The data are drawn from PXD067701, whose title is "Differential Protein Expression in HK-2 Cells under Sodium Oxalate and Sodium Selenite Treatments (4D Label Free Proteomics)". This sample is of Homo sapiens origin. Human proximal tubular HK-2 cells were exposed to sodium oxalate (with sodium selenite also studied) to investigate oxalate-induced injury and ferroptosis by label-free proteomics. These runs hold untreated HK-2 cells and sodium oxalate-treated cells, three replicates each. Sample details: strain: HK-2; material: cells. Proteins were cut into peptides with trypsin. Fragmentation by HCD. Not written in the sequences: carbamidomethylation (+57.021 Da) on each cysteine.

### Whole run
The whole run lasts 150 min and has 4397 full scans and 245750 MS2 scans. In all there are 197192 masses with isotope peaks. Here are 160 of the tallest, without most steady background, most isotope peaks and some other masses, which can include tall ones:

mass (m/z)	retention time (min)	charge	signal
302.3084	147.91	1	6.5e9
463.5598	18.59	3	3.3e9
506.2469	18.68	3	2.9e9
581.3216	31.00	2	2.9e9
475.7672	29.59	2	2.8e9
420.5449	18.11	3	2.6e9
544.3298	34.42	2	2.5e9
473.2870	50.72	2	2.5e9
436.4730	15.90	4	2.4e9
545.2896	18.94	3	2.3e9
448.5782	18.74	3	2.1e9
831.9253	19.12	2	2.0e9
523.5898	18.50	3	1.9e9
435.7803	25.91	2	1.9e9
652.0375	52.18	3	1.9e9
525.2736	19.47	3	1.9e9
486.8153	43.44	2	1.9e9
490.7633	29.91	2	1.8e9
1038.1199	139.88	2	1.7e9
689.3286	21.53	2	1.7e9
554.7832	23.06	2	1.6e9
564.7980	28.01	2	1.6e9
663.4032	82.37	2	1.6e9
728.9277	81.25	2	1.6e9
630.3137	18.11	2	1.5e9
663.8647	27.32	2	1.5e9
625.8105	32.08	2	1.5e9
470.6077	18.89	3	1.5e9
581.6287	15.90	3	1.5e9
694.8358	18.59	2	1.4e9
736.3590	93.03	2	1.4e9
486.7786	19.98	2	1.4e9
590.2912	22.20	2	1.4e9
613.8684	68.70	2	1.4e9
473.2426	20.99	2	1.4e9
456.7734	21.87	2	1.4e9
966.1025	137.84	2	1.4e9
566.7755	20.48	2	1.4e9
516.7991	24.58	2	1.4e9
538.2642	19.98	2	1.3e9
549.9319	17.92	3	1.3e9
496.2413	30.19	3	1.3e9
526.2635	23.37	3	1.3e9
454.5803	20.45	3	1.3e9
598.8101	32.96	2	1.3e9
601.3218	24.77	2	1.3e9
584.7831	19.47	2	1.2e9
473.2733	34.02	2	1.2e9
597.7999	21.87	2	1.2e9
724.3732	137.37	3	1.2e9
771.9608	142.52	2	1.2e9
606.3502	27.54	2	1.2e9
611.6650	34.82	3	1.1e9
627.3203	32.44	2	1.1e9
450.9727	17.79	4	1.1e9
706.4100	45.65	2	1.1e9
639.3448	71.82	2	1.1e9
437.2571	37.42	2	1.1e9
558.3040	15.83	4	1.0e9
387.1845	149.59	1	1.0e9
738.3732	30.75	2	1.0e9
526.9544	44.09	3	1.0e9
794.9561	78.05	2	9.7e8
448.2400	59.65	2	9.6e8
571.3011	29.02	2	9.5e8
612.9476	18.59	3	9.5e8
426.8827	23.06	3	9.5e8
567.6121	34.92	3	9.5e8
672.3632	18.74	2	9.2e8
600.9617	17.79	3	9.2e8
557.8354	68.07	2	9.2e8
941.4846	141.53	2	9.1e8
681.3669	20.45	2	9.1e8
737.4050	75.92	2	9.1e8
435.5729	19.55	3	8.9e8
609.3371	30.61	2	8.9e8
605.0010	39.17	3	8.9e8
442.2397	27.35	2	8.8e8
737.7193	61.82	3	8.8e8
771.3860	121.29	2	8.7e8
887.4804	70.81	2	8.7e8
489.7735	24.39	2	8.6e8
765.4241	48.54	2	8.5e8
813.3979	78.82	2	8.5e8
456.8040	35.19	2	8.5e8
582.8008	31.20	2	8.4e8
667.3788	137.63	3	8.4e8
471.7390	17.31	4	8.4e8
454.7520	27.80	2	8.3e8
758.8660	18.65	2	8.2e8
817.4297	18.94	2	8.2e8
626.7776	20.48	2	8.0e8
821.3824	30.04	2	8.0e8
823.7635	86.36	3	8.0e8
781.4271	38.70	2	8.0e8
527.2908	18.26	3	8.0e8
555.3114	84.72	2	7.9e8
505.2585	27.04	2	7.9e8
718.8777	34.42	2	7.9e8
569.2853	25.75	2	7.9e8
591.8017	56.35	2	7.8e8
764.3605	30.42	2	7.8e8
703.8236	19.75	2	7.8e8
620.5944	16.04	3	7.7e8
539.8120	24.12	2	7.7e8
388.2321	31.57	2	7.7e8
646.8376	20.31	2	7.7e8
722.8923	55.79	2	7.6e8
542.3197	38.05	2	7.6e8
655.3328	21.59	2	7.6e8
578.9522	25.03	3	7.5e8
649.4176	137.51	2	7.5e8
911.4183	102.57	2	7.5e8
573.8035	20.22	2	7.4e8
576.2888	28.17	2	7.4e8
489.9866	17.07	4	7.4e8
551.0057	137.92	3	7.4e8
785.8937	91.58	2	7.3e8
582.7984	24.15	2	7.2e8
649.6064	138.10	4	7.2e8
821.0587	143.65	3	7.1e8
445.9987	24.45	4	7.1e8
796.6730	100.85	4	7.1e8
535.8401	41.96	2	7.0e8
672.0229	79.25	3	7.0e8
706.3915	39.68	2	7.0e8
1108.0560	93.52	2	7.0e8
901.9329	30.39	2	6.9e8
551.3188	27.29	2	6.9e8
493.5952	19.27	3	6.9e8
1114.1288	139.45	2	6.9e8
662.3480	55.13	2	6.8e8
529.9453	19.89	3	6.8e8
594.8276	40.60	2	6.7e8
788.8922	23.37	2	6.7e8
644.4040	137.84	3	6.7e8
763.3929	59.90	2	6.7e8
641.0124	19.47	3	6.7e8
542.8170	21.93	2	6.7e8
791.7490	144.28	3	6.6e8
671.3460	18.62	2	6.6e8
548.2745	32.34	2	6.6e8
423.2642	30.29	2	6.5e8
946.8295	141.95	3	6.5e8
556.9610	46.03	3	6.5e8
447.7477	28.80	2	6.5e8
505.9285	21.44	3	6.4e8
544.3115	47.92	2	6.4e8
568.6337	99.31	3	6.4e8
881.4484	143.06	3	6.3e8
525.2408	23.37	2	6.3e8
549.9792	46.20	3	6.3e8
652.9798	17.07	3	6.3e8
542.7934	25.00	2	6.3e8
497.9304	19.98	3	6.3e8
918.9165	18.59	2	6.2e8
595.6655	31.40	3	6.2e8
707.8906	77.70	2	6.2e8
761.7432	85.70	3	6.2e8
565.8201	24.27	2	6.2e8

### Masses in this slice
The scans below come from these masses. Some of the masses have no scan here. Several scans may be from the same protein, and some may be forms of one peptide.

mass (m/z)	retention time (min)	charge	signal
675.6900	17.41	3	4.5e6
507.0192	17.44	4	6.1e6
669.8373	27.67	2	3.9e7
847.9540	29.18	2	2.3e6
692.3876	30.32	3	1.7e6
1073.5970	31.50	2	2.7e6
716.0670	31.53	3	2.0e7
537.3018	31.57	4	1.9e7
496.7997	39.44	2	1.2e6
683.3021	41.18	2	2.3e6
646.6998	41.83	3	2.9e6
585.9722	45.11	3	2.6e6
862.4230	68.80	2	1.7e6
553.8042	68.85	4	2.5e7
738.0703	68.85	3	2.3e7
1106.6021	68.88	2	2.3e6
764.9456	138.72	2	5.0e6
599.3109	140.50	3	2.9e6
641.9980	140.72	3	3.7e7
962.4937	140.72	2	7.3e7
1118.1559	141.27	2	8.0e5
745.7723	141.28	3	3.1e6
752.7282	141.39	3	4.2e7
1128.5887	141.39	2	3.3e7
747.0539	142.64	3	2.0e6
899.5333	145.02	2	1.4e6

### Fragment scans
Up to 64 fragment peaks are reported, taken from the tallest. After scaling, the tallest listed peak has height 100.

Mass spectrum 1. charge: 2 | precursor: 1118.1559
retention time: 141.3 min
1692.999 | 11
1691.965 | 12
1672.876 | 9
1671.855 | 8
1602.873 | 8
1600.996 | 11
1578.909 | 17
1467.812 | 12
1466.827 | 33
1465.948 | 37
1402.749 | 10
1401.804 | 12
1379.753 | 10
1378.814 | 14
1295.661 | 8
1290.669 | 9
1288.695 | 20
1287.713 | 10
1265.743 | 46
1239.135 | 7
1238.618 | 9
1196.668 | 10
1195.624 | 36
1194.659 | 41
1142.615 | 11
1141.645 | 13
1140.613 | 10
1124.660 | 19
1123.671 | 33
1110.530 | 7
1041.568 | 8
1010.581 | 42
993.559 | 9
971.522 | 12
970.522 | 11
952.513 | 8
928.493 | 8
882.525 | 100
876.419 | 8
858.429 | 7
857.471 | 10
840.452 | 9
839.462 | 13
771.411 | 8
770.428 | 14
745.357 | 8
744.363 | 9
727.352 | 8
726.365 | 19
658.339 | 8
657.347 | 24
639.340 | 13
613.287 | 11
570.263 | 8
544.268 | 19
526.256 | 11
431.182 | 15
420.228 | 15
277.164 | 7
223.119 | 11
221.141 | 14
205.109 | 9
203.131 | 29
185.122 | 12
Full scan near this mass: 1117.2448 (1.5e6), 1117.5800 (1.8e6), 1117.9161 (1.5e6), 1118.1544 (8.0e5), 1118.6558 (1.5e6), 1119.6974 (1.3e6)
Marked peaks:
882.525,y9
1010.581,y10 +Q
1123.671,y11 +L
1265.743,y13 +AA
1378.814,y14 +L
1578.909,y16 +IS
431.182,b4
544.268,b5 +I
657.347,b6 +L
770.428,b7 +I
857.471,b8 +S
1041.568,b10 +LA
993.559,y10-NH3
526.256,b5-H2O
639.340,b6-H2O
839.462,b8-H2O
Possible identities:
* TEEAILISLAALQPGLIQAGAR, probability 0.90

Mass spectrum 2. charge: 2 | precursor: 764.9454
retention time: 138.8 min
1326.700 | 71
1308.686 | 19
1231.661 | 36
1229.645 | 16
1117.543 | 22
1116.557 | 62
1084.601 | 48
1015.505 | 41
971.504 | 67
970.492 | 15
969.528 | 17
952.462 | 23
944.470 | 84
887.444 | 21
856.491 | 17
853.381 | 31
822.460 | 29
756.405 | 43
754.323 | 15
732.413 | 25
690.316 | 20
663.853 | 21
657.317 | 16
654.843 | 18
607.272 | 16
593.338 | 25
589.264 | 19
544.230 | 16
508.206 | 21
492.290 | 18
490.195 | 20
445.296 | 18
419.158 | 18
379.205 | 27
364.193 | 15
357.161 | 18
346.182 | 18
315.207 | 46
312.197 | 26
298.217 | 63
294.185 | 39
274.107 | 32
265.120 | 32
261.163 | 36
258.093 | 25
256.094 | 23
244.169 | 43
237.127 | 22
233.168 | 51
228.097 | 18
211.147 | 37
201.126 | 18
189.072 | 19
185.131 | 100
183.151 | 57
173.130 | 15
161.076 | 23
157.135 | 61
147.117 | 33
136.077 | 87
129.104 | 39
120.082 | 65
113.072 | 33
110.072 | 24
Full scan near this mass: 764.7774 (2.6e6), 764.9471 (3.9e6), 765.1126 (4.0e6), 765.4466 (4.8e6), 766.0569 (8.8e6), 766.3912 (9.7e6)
Marked peaks:
147.117,y1 +K
244.169,y2 +P
315.207,y3 +A
856.491,y8
971.504,y9 +D
1084.601,y10 +I
1231.661,y11 +F
185.131,b2 +AI
298.217,b3 +I
129.104,y1-H2O
157.135,a2
120.082,F immonium
Possible identities:
* AIIFIDELDAIAPK, probability 0.99

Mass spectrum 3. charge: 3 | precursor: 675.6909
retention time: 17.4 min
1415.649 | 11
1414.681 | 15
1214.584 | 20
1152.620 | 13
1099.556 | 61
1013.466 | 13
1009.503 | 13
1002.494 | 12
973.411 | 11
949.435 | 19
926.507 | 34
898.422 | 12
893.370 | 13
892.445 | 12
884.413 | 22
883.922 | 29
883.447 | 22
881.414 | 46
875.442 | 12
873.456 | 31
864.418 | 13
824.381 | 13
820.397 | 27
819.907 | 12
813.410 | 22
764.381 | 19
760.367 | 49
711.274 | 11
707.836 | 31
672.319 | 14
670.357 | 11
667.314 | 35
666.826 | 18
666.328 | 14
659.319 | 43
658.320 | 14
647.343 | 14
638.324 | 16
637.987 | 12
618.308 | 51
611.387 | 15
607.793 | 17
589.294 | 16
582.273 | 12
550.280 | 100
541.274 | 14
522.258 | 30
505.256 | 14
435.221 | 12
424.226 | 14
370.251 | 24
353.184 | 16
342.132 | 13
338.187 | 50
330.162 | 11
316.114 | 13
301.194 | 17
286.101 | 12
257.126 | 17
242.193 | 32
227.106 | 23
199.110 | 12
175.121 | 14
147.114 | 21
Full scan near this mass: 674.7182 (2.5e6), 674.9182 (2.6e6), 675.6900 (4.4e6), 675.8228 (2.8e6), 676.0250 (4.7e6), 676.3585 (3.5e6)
Marked peaks:
147.114,y1 +K
435.221,y4 +SSN
522.258,y5 +S
659.319,y6 +H
330.162,y6^2
760.367,y7 +T
873.456,y8 +L
1002.494,y9 +E
1099.556,y10 +P
550.280,y10^2
1214.584,y11 +D
607.793,y11^2
672.319,y12^2 +E
1414.681,y13 +A
707.836,y13^2
764.381,y14^2 +I
892.445,y16^2 +QQ
242.193,b2 +LK
370.251,b3 +Q
611.387,b5 +QI
926.507,b8 +AED
1152.620,b10 +PE
541.274,y10-H2O^2
819.907,y15-NH3^2
883.447,y16-H2O^2
883.922,y16-NH3^2
199.110,internal-PE-CO
227.106,internal-PE
257.126,internal-QQ
342.132,internal-EDP
Possible identities:
* LKQQIAEDPELTHSSSNK, probability 0.99

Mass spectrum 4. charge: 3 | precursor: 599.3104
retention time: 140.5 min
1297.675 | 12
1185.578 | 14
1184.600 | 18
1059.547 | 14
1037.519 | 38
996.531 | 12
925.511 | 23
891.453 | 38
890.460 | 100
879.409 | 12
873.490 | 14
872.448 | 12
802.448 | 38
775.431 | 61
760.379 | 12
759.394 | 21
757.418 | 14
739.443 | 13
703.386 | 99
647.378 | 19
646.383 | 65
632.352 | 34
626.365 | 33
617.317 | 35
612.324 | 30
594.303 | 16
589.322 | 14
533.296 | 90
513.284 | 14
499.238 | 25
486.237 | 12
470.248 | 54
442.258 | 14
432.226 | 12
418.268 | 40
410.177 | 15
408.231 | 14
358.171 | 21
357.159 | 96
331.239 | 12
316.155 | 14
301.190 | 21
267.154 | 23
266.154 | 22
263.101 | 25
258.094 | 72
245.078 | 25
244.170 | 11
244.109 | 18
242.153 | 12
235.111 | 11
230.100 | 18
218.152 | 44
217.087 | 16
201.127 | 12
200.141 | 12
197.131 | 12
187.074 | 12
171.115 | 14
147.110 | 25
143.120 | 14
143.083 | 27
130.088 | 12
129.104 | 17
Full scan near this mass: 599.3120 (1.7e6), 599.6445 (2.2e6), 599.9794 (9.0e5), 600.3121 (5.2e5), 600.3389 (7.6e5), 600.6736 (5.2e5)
Marked peaks:
147.110,y1 +K
218.152,y2 +A
331.239,y3 +I
418.268,y4 +S
533.296,y5 +D
267.154,y5^2
646.383,y6 +L
775.431,y7 +E
890.460,y8 +D
1037.519,y9 +F
1184.600,y10 +F
1297.675,y11 +L
143.083,b2 +AA
499.238,b5 +PCV
612.324,b6 +L
759.394,b7 +F
129.104,y1-H2O
130.088,y1-NH3
200.141,y2-H2O
201.127,y2-NH3
757.418,y7-H2O
872.448,y8-H2O
594.303,b6-H2O
230.100,internal-PC-CO
245.078,internal-DE
258.094,internal-PC
316.155,internal-LDS
408.231,internal-LFF
410.177,internal-FFD
470.248,internal-PCVL
617.317,internal-PCVLF
Possible identities:
* AAPCVLFFDELDSIAK, probability 0.99

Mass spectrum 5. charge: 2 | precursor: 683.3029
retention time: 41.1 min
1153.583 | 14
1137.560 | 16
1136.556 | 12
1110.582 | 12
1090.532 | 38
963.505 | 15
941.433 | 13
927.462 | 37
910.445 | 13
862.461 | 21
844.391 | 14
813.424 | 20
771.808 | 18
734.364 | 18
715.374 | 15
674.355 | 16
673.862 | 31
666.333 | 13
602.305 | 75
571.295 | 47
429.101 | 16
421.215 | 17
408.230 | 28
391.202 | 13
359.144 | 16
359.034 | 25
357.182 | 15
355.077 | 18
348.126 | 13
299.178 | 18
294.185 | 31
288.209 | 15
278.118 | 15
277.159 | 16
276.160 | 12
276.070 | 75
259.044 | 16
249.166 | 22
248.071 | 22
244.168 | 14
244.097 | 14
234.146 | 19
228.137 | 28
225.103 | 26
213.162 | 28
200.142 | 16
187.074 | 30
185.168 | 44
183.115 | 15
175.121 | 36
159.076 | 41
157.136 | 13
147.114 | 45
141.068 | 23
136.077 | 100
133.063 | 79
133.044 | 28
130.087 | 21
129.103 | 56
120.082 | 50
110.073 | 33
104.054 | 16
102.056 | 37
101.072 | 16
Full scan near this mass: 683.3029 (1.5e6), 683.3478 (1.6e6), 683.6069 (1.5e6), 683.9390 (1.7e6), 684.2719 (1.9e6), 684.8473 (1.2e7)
Marked peaks:
147.114,y1 +K
294.185,y2 +F
408.230,y3 +N
571.295,y4 +Y
813.424,y6 +EI
927.462,y7 +N
1090.532,y8 +Y
276.070,b2 +DC
129.103,y1-H2O
130.087,y1-NH3
277.159,y2-NH3
391.202,y3-NH3
910.445,y7-NH3
248.071,a2
357.182,internal-NEI
102.056,E immonium
120.082,F immonium
133.044,C(cam) immonium
136.077,Y immonium
Possible identities:
* DCYNEIYNFK, probability 0.99

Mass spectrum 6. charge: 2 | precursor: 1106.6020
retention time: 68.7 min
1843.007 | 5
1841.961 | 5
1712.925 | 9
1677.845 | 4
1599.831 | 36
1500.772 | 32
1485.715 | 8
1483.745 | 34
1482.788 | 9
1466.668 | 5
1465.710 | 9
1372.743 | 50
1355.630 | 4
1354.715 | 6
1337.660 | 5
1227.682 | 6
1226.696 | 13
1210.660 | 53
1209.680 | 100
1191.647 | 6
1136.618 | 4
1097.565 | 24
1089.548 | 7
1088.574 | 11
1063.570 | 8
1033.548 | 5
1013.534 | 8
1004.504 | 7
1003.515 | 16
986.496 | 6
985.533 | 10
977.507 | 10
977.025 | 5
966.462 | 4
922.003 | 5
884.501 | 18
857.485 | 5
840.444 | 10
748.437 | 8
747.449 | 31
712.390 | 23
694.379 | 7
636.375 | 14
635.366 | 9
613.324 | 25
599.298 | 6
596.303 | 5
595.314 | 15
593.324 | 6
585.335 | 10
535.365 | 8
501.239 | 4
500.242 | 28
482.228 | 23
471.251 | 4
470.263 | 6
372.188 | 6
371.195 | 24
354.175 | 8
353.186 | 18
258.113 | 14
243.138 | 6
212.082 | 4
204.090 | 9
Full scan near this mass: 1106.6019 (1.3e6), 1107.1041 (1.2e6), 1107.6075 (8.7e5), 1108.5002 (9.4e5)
Marked peaks:
535.365,y4
747.449,y6 +PD
884.501,y7 +H
1013.534,y8 +E
1209.680,y10 +PV
1372.743,y11 +Y
1500.772,y12 +Q
1599.831,y13 +V
1712.925,y14 +L
1841.961,y15 +E
985.533,y16^2 +Q
243.138,b2 +EL
371.195,b3 +Q
500.242,b4 +E
613.324,b5 +L
712.390,b6 +V
840.444,b7 +Q
1003.515,b8 +Y
1465.710,b12
1677.845,b14 +PD
1033.548,b17^2 +KFL
1191.647,y10-H2O
1354.715,y11-H2O
1482.788,y12-H2O
1483.745,y12-NH3
977.025,y16-NH3^2
353.186,b3-H2O
354.175,b3-NH3
482.228,b4-H2O
595.314,b5-H2O
596.303,b5-NH3
694.379,b6-H2O
986.496,b8-NH3
1097.565,parent-H2O^2
258.113,internal-QE
470.263,internal-QELV
Possible identities:
* ELQELVQYPVEHPDKFLK, probability 0.99

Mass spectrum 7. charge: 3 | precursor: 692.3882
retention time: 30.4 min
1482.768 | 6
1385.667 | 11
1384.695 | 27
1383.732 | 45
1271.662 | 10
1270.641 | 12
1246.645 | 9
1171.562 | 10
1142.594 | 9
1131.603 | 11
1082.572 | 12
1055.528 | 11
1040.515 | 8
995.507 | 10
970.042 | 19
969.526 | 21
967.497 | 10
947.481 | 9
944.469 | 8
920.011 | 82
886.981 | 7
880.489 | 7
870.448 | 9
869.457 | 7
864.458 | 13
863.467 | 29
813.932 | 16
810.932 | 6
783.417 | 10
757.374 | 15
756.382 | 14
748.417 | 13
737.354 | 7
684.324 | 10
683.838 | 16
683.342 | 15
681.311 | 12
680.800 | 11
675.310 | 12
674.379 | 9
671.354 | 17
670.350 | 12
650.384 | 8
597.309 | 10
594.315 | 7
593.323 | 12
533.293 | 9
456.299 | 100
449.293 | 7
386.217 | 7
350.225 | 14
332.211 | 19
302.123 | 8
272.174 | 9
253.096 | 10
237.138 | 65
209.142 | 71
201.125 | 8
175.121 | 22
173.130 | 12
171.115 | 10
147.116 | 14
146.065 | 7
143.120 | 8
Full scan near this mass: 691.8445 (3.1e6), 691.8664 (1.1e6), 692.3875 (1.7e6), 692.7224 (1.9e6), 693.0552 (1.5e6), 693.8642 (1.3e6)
Marked peaks:
175.121,y1 +R
456.299,y4 +PAL
748.417,y14^2
813.932,y15^2 +M
863.467,y16^2 +V
920.011,y17^2 +I
237.138,b2 +HV
350.225,b3 +I
449.293,b4 +V
332.211,b3-H2O
209.142,a2
173.130,internal-SI-CO
201.125,internal-SI
Possible identities:
* HVIVMAATNRPNSIDPALR, probability 0.90

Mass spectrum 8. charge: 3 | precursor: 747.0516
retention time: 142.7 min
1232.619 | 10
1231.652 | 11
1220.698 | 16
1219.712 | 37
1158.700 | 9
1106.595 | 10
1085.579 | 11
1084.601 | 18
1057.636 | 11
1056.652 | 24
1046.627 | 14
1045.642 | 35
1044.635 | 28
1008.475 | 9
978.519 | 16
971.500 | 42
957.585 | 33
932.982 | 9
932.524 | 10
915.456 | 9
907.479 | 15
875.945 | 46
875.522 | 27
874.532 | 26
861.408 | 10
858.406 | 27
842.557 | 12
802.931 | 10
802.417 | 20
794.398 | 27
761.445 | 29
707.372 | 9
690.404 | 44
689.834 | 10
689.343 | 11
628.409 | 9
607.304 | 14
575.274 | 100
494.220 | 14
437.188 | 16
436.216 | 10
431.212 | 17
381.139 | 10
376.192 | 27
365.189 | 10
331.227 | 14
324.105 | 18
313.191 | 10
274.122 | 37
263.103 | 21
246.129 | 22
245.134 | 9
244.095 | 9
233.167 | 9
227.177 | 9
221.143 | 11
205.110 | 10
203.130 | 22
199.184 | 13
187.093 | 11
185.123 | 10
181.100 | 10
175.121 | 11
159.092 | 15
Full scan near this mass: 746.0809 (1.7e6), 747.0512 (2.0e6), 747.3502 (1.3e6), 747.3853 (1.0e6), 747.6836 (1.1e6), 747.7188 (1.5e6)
Marked peaks:
365.189,y3 +MSK
607.304,y5 +EI
858.406,y8 +N[-17.0265]GP
971.500,y9 +I
1231.652,y11 +FL
861.408,b9
1008.475,b10 +F
Possible identities:
* AVANETGAFFFLIN[-17.0265]GPEIMSK, probability 0.30

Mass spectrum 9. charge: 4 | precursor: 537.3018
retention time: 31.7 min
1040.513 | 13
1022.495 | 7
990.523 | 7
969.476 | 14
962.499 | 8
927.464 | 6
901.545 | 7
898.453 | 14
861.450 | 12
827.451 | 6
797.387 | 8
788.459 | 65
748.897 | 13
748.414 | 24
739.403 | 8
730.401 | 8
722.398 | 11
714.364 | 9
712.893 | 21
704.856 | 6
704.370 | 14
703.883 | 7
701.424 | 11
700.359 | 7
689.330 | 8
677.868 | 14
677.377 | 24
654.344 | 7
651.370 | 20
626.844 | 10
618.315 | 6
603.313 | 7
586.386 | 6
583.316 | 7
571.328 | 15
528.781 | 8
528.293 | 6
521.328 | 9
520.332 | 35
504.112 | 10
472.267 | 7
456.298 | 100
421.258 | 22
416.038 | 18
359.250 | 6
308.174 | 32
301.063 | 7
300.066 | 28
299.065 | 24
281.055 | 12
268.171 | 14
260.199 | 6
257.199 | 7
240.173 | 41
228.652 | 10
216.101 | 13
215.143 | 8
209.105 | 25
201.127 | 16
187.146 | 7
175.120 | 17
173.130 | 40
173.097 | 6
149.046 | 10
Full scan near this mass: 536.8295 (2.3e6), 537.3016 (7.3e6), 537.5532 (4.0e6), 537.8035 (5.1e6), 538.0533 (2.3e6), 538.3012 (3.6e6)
Against scan 7, this peptide measures about 71.04 Da heavier. The peaks in common include scan 7's y1, y4 and y14^2. Shifted by that mass: that scan's b2 to 308.174 (b3 here), b3 to 421.258 (b4 here), b4 to 520.332 (b5 here).
Marked peaks:
175.120,y1 +R
359.250,y3 +AL
456.298,y4 +P
228.652,y4^2
571.328,y5 +D
626.844,y11^2
677.377,y12^2 +T
712.893,y13^2 +A
748.414,y14^2 +A
209.105,b2 +AH
308.174,b3 +V
421.258,b4 +I
520.332,b5 +V
651.370,b6 +M
722.398,b7 +A
703.883,y13-H2O^2
704.370,y13-NH3^2
739.403,y14-H2O^2
990.523,b10-H2O
173.130,internal-SI-CO
201.127,internal-SI
216.101,internal-TN
Possible identities:
* AHVIVMAATNRPNSIDPALR, probability 0.99

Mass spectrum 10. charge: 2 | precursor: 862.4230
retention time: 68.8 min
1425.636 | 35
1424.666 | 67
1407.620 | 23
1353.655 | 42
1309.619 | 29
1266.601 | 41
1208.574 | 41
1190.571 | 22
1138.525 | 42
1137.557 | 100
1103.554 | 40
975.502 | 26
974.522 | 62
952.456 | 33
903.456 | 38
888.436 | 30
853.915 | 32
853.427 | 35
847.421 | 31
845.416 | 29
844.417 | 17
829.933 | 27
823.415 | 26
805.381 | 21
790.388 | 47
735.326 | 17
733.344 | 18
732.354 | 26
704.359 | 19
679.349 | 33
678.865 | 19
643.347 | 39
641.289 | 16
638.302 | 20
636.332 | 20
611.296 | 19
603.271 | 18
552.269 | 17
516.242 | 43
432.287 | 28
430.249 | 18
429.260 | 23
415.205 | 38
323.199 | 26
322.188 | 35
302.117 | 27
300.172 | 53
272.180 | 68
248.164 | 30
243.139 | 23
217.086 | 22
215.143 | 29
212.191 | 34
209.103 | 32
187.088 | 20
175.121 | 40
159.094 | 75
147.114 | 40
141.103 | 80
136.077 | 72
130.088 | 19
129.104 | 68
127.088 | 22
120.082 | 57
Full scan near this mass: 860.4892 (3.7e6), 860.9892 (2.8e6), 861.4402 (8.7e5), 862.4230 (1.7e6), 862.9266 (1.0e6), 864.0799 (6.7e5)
Marked peaks:
147.114,y1 +K
248.164,y2 +T
432.287,y4 +AI
823.415,y7 +EFD
952.456,y8 +E
1137.557,y10 +GQ
1208.574,y11 +A
1309.619,y12 +T
1424.666,y13 +D
300.172,b2 +LW
415.205,b3 +D
516.242,b4 +T
129.104,y1-H2O
130.088,y1-NH3
1190.571,y11-H2O
1407.620,y13-NH3
272.180,a2
853.427,parent-H2O^2
853.915,parent-NH3^2
120.082,F immonium
159.094,W immonium
Possible identities:
* LWDTAGQEEFDAITK, probability 0.99

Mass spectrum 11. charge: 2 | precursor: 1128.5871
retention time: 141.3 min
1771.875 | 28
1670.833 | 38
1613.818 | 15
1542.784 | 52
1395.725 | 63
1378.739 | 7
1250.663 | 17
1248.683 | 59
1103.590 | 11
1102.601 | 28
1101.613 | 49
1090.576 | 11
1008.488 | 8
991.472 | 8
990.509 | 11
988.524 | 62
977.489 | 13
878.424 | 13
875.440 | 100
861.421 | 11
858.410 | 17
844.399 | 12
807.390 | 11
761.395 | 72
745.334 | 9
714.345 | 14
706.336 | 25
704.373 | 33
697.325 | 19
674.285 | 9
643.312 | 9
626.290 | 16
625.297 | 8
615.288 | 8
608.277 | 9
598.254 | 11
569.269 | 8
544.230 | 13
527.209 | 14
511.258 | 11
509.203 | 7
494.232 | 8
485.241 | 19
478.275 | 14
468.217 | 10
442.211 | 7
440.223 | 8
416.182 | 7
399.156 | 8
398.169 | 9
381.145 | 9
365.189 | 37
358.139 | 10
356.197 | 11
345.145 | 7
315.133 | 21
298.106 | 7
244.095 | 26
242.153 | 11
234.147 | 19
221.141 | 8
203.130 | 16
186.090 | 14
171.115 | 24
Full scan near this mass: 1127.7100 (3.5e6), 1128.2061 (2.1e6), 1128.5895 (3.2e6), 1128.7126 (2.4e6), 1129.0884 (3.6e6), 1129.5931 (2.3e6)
Marked peaks:
234.147,y2 +SK
365.189,y3 +M
478.275,y4 +I
704.373,y6 +PE
761.395,y7 +G
875.440,y8 +N
988.524,y9 +I
1101.613,y10 +L
1248.683,y11 +F
171.115,b2 +AV
242.153,b3 +A
356.197,b4 +N
485.241,b5 +E
643.312,b7 +TG
714.345,b8 +A
861.421,b9 +F
1008.488,b10 +F
858.410,y8-NH3
468.217,b5-NH3
569.269,b6-NH3
625.297,b7-H2O
626.290,b7-NH3
697.325,b8-NH3
844.399,b9-NH3
991.472,b10-NH3
186.090,internal-AN
244.095,internal-NE
315.133,internal-ANE
345.145,internal-NET
398.169,internal-NGPE
416.182,internal-ANET
Possible identities:
* AVANETGAFFFLINGPEIMSK, probability 0.99

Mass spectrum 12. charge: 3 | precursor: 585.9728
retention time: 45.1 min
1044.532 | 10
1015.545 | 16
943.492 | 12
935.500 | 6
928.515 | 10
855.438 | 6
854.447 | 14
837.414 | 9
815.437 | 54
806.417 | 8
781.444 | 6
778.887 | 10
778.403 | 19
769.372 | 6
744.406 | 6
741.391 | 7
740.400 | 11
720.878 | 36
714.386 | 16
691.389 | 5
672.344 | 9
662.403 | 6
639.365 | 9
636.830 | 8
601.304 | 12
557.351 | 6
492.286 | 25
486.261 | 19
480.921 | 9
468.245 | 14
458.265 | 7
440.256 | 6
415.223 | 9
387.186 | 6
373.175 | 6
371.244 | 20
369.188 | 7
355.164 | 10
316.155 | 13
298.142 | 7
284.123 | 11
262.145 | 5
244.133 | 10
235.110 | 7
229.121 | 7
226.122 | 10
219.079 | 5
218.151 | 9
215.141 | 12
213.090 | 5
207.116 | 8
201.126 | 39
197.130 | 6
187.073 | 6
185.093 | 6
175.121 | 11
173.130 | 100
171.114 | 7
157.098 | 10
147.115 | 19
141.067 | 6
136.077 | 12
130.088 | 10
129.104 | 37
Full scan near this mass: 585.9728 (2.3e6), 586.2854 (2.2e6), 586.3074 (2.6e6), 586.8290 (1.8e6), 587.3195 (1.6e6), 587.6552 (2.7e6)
Marked peaks:
147.115,y1 +K
218.151,y2 +A
691.389,y7
806.417,y8 +D
943.492,y9 +H
1044.532,y10 +T
636.830,y12^2 +DL
672.344,y13^2 +A
720.878,y14^2 +P
480.921,y14^3
778.403,y15^2 +D
201.126,b2 +SL
316.155,b3 +D
129.104,y1-H2O
130.088,y1-NH3
769.372,y15-H2O^2
298.142,b3-H2O
173.130,a2
Possible identities:
* SLDPADLTHDTTGLTAK, probability 0.99

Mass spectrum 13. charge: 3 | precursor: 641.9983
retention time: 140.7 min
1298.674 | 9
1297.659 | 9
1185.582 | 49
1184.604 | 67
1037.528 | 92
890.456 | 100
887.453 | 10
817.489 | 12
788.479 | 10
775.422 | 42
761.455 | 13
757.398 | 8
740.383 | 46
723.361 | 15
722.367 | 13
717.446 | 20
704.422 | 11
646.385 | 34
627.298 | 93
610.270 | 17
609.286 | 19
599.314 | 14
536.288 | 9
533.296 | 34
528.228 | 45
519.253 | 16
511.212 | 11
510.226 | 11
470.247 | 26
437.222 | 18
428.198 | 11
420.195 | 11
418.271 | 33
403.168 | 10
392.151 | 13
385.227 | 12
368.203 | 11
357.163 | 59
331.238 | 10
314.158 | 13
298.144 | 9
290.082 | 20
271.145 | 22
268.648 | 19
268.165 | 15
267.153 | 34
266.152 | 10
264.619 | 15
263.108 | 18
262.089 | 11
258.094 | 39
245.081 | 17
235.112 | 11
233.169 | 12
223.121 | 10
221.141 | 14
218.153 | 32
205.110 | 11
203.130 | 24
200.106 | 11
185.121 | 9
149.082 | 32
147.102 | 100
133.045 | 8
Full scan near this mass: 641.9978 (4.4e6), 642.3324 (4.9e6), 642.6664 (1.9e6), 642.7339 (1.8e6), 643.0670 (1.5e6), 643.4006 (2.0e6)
Relative to scan 4, this peptide measures about 128.06 Da heavier. Shared peaks include scan 4's y5, y5^2, y6, y7, y8, y9, y10 and y11. Shifted by that mass: scan 4's b2 to 271.145 (b3 here), b5 to 627.298 (b6 here), b6 to 740.383 (b7 here), b7 to 887.453 (b8 here).
Marked peaks:
218.153,y2 +AK
331.238,y3 +I
418.271,y4 +S
533.296,y5 +D
267.153,y5^2
646.385,y6 +L
775.422,y7 +E
890.456,y8 +D
1037.528,y9 +F
1184.604,y10 +F
1297.659,y11 +L
200.106,b2 +QA
271.145,b3 +A
368.203,b4 +P
528.228,b5 +C
627.298,b6 +V
740.383,b7 +L
887.453,b8 +F
437.222,y8-NH3^2
510.226,b5-H2O
511.212,b5-NH3
609.286,b6-H2O
610.270,b6-NH3
722.367,b7-H2O
723.361,b7-NH3
235.112,internal-FD-CO
245.081,internal-DE
258.094,internal-PC
263.108,internal-FD
357.163,internal-PCV
392.151,internal-FDE
428.198,internal-APCV
470.247,internal-PCVL
133.045,C(cam) immonium
Possible identities:
* QAAPCVLFFDELDSIAK, probability 0.99

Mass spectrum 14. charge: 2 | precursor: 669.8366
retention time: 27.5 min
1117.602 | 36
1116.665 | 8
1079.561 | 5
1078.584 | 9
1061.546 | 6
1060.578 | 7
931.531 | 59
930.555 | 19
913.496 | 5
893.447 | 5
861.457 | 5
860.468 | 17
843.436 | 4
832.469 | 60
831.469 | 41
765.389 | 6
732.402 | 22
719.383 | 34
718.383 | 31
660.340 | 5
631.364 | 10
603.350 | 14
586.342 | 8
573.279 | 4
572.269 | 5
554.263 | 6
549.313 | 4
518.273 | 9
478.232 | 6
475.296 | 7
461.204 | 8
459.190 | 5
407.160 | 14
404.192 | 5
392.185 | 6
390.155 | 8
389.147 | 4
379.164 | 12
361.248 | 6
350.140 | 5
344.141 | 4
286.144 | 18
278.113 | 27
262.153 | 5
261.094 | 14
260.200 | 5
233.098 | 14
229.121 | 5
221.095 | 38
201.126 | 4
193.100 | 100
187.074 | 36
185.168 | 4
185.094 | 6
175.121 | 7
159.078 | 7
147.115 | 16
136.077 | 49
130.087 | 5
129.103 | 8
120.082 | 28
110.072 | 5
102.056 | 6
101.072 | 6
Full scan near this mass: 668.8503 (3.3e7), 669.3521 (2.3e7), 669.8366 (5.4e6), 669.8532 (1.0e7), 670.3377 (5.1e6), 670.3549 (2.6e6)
Marked peaks:
175.121,y1 +R
262.153,y2 +S
518.273,y4 +QQ
631.364,y5 +L
732.402,y6 +T
860.468,y7 +Q
1078.584,y9 +FA
261.094,b2 +EM
843.436,y7-NH3
913.496,y8-H2O
1060.578,y9-H2O
1061.546,y9-NH3
390.155,b3-H2O
102.056,a1
233.098,a2
101.072,Q immonium
120.082,F immonium
Possible identities:
* EMFAQTLQQSR, probability 0.99

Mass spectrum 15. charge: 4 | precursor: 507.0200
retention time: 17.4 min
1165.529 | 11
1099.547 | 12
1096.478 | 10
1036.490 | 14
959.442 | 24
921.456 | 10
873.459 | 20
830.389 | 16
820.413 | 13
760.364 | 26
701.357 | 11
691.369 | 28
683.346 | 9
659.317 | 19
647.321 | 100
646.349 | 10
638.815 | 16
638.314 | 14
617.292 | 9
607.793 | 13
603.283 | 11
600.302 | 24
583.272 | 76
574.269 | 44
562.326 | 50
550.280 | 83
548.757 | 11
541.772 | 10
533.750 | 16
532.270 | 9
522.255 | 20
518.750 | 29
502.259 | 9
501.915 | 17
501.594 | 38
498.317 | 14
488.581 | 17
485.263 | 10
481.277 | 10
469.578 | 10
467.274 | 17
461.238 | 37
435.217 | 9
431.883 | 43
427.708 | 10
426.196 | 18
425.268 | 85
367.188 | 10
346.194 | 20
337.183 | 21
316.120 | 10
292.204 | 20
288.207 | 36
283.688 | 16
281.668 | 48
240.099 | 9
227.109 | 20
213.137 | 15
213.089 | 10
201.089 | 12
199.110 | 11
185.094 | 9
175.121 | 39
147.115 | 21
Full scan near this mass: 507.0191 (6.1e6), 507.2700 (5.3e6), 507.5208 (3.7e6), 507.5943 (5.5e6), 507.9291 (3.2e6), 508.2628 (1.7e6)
Same neutral mass as scan 3, in a different charge state and at about the same time. Recurring here: that scan's y4, y5, y6, y7, y8, y10, y10^2 and y11^2.
Marked peaks:
147.115,y1 +K
435.217,y4 +SSN
522.255,y5 +S
659.317,y6 +H
760.364,y7 +T
873.459,y8 +L
1099.547,y10 +PE
550.280,y10^2
367.188,y10^3
607.793,y11^2 +D
498.317,b4
541.772,y10-NH3^2
481.277,b4-NH3
Possible identities:
* LKQQIAEDPELTHSSSNK, probability 0.90

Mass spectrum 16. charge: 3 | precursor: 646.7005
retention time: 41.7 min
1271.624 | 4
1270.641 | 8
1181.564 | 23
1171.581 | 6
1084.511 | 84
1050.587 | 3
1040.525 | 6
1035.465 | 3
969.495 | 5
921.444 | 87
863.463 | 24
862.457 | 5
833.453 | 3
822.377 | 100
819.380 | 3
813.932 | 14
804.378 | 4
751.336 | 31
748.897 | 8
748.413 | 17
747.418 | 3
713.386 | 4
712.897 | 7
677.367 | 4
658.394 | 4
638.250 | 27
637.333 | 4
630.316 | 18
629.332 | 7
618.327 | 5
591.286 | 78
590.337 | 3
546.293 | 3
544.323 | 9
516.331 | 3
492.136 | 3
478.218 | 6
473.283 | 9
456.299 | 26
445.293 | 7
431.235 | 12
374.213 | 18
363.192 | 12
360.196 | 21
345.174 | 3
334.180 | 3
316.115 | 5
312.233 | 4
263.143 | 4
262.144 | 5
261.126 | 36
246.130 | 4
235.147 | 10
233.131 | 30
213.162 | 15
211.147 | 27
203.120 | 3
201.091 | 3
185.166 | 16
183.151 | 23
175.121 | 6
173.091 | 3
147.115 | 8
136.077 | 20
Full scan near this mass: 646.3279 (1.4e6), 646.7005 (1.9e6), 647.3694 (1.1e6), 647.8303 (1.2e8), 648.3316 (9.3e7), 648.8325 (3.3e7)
Relative to scan 7, the neutral mass is about 137.06 Da lighter. Recurring here: scan 7's y1, y4, y14^2, y15^2 and y16^2. Shifted by that mass: that scan's b3 to 213.162 (b2 here), b4 to 312.233 (b3 here).
Marked peaks:
175.121,y1 +R
456.299,y4 +PAL
677.367,y12^2
712.897,y13^2 +A
748.413,y14^2 +A
813.932,y15^2 +M
863.463,y16^2 +V
213.162,b2 +VI
312.233,b3 +V
618.327,y11-NH3^2
185.166,a2
Possible identities:
* VIVMAATNRPNSIDPALR, probability 0.90

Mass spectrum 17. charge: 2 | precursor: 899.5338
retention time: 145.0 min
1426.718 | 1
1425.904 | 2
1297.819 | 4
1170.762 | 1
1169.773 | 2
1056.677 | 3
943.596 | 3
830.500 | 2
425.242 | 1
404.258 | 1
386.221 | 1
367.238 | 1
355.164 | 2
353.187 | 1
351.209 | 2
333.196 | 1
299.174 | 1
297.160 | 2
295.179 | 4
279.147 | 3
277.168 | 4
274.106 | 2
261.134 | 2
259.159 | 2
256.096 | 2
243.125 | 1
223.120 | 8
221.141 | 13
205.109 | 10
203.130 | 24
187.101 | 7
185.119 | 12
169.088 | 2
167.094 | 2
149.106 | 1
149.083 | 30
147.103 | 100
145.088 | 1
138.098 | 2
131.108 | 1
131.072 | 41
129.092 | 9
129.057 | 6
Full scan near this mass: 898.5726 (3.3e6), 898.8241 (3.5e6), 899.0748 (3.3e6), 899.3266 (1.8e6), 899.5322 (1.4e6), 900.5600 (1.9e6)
Marked peaks:
404.258,y4
830.500,y8
943.596,y9 +L
1056.677,y10 +I
1169.773,y11 +L
1297.819,y13 +GA
1425.904,y14 +Q
274.106,b3 +GES
256.096,b3-H2O
355.164,b4-H2O
Possible identities:
* GESVQGALILAELLSAVK, probability 0.90

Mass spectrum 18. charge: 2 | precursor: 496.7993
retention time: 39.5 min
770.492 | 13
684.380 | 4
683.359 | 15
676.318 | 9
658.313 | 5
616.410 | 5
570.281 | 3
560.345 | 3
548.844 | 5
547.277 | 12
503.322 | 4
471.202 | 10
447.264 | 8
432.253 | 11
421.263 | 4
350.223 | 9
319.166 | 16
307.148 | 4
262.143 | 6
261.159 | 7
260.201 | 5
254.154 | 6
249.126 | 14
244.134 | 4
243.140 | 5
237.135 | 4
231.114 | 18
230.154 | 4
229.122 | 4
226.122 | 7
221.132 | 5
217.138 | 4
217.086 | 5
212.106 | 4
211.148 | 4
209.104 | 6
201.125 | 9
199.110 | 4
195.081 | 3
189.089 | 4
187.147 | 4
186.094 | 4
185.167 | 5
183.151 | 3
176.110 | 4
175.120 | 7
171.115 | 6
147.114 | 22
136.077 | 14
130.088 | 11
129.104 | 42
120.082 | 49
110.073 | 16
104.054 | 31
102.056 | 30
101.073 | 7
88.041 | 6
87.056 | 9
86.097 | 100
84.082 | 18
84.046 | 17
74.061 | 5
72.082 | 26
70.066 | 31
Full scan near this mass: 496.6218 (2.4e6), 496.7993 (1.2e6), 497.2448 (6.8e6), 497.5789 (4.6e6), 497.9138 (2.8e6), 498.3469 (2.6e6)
Marked peaks:
147.114,y1 +K
260.201,y2 +L
503.322,y5 +GSV
616.410,y6 +L
249.126,b2 +FT
129.104,y1-H2O
130.088,y1-NH3
231.114,b2-H2O
221.132,a2
226.122,internal-GSV-H2O
244.134,internal-GSV
72.082,V immonium
74.061,T immonium
84.046,Q-NH3 immonium
84.082,K-NH3 immonium
86.097,L/I immonium
101.073,Q immonium
120.082,F immonium
Possible identities:
* FTQLGSVLK, probability 0.85

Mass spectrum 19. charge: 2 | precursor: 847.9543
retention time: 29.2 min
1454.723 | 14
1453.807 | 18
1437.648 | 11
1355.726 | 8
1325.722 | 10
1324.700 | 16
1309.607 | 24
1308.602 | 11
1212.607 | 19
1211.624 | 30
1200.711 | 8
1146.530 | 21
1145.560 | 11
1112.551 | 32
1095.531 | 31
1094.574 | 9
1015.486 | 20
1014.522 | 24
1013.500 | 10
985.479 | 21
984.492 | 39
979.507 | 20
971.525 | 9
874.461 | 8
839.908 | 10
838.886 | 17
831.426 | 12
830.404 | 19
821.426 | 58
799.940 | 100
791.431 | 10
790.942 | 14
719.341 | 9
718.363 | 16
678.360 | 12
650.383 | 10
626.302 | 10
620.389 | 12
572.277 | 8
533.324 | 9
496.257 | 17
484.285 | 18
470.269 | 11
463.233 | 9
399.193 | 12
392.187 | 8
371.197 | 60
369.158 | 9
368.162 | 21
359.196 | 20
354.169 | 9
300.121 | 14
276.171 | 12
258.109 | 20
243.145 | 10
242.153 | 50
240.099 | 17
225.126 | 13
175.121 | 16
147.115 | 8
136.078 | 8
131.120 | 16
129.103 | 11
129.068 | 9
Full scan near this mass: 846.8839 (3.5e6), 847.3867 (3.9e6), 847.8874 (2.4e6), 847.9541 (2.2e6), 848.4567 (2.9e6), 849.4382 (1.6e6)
Marked peaks:
147.115,y1 +K
359.196,y3 +PD
496.257,y4 +H
821.426,y7 +PVE
984.492,y8 +Y
1112.551,y9 +Q
1211.624,y10 +V
1324.700,y11 +L
242.153,b2 +LQ
371.197,b3 +E
484.285,b4 +L
971.525,b8
129.103,y1-H2O
1095.531,y9-NH3
225.126,b2-NH3
354.169,b3-NH3
463.233,internal-PVEH
470.269,internal-QELV
136.078,Y immonium
Possible identities:
* LQELVQYPVEHPDK, probability 0.99

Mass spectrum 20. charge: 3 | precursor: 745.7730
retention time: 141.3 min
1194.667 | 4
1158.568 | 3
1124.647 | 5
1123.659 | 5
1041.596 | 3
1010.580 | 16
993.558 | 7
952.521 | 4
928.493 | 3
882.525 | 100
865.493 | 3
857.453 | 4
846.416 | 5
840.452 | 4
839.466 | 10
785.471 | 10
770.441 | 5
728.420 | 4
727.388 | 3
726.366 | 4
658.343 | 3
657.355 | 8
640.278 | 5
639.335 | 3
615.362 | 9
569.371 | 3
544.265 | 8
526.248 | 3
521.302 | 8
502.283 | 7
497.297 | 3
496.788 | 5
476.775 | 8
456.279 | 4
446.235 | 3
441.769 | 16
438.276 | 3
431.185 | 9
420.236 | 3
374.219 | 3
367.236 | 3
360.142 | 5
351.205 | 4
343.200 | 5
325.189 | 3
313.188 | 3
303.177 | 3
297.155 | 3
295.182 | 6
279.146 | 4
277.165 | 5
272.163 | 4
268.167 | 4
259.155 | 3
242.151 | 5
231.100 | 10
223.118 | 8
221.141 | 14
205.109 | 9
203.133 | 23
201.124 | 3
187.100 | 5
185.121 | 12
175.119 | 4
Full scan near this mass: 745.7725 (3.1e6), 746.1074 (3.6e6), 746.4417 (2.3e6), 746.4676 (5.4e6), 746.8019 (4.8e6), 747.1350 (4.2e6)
Same neutral mass as scan 1, at another charge and at about the same time. Recurring here: that scan's b4, b5, b6, b7, b8, y9, y10 and y11.
Marked peaks:
175.119,y1 +R
303.177,y3 +GA
374.219,y4 +A
502.283,y5 +Q
615.362,y6 +I
785.471,y8 +GL
882.525,y9 +P
441.769,y9^2
1010.580,y10 +Q
1123.659,y11 +L
231.100,b2 +TE
360.142,b3 +E
431.185,b4 +A
544.265,b5 +I
657.355,b6 +L
770.441,b7 +I
857.453,b8 +S
1041.596,b10 +LA
865.493,y9-NH3
993.558,y10-NH3
526.248,b5-H2O
639.335,b6-H2O
839.466,b8-H2O
952.521,b9-H2O
201.124,internal-IS
242.151,internal-LQ
268.167,internal-PGL
272.163,internal-SLA
313.188,internal-ALQ
343.200,internal-SLAA
Possible identities:
* TEEAILISLAALQPGLIQAGAR, probability 0.99

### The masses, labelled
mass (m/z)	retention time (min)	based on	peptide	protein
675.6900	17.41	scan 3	LKQQIAEDPELTHSSSNK	RAB23
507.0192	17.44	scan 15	LKQQIAEDPELTHSSSNK	RAB23
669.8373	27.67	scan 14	EMFAQTLQQSR	VCP
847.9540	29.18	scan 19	LQELVQYPVEHPDK	VCP
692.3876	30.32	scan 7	HVIVMAATNRPNSIDPALR	VCP
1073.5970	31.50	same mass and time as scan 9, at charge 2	AHVIVMAATNRPNSIDPALR	VCP
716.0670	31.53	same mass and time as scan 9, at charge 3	AHVIVMAATNRPNSIDPALR	VCP
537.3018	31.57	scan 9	AHVIVMAATNRPNSIDPALR	VCP
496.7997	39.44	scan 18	FTQLGSVLK	NDUFAF7
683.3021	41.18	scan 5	DCYNEIYNFK	TMEM87A
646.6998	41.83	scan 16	VIVMAATNRPNSIDPALR	VCP
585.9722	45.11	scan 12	SLDPADLTHDTTGLTAK	NENF
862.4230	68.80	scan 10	LWDTAGQEEFDAITK	RAB23
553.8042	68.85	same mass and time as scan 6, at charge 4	ELQELVQYPVEHPDKFLK	VCP
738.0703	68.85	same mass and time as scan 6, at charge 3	ELQELVQYPVEHPDKFLK	VCP
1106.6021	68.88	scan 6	ELQELVQYPVEHPDKFLK	VCP
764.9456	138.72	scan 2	AIIFIDELDAIAPK	VCP
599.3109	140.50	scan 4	AAPCVLFFDELDSIAK	VCP
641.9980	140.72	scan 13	QAAPCVLFFDELDSIAK	VCP
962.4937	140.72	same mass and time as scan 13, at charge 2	QAAPCVLFFDELDSIAK	VCP
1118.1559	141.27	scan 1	TEEAILISLAALQPGLIQAGAR	SPOUT1
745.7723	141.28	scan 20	TEEAILISLAALQPGLIQAGAR	SPOUT1
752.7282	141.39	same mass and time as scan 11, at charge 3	AVANETGAFFFLINGPEIMSK	VCP
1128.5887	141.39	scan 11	AVANETGAFFFLINGPEIMSK	VCP
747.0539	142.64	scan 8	AVANETGAFFFLIN[-17.0265]GPEIMSK (only a guess)	VCP, if the peptide is right
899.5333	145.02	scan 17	GESVQGALILAELLSAVK	TMEM87A

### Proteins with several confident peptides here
- Scans 2, 4, 6, 7, 9, 11, 13, 14, 16 and 19: 10 peptides of Transitional endoplasmic reticulum ATPase (VCP, P55072). These scans cover residues 257-277, 299-312, 339-358, 488-505, 568-584 and 756-766 of its 806 residues. Scan 8 may belong here too.
- Scans 3, 10 and 15: 2 peptides of Ras-related protein Rab-23 (RAB23, Q9ULC3). These scans cover residues 62-76 and 173-190 of its 237 residues.
- Scans 5 and 17: 2 peptides of Transmembrane protein 87A (TMEM87A, Q8NBN3). These scans cover residues 88-97 and 287-304 of its 555 residues.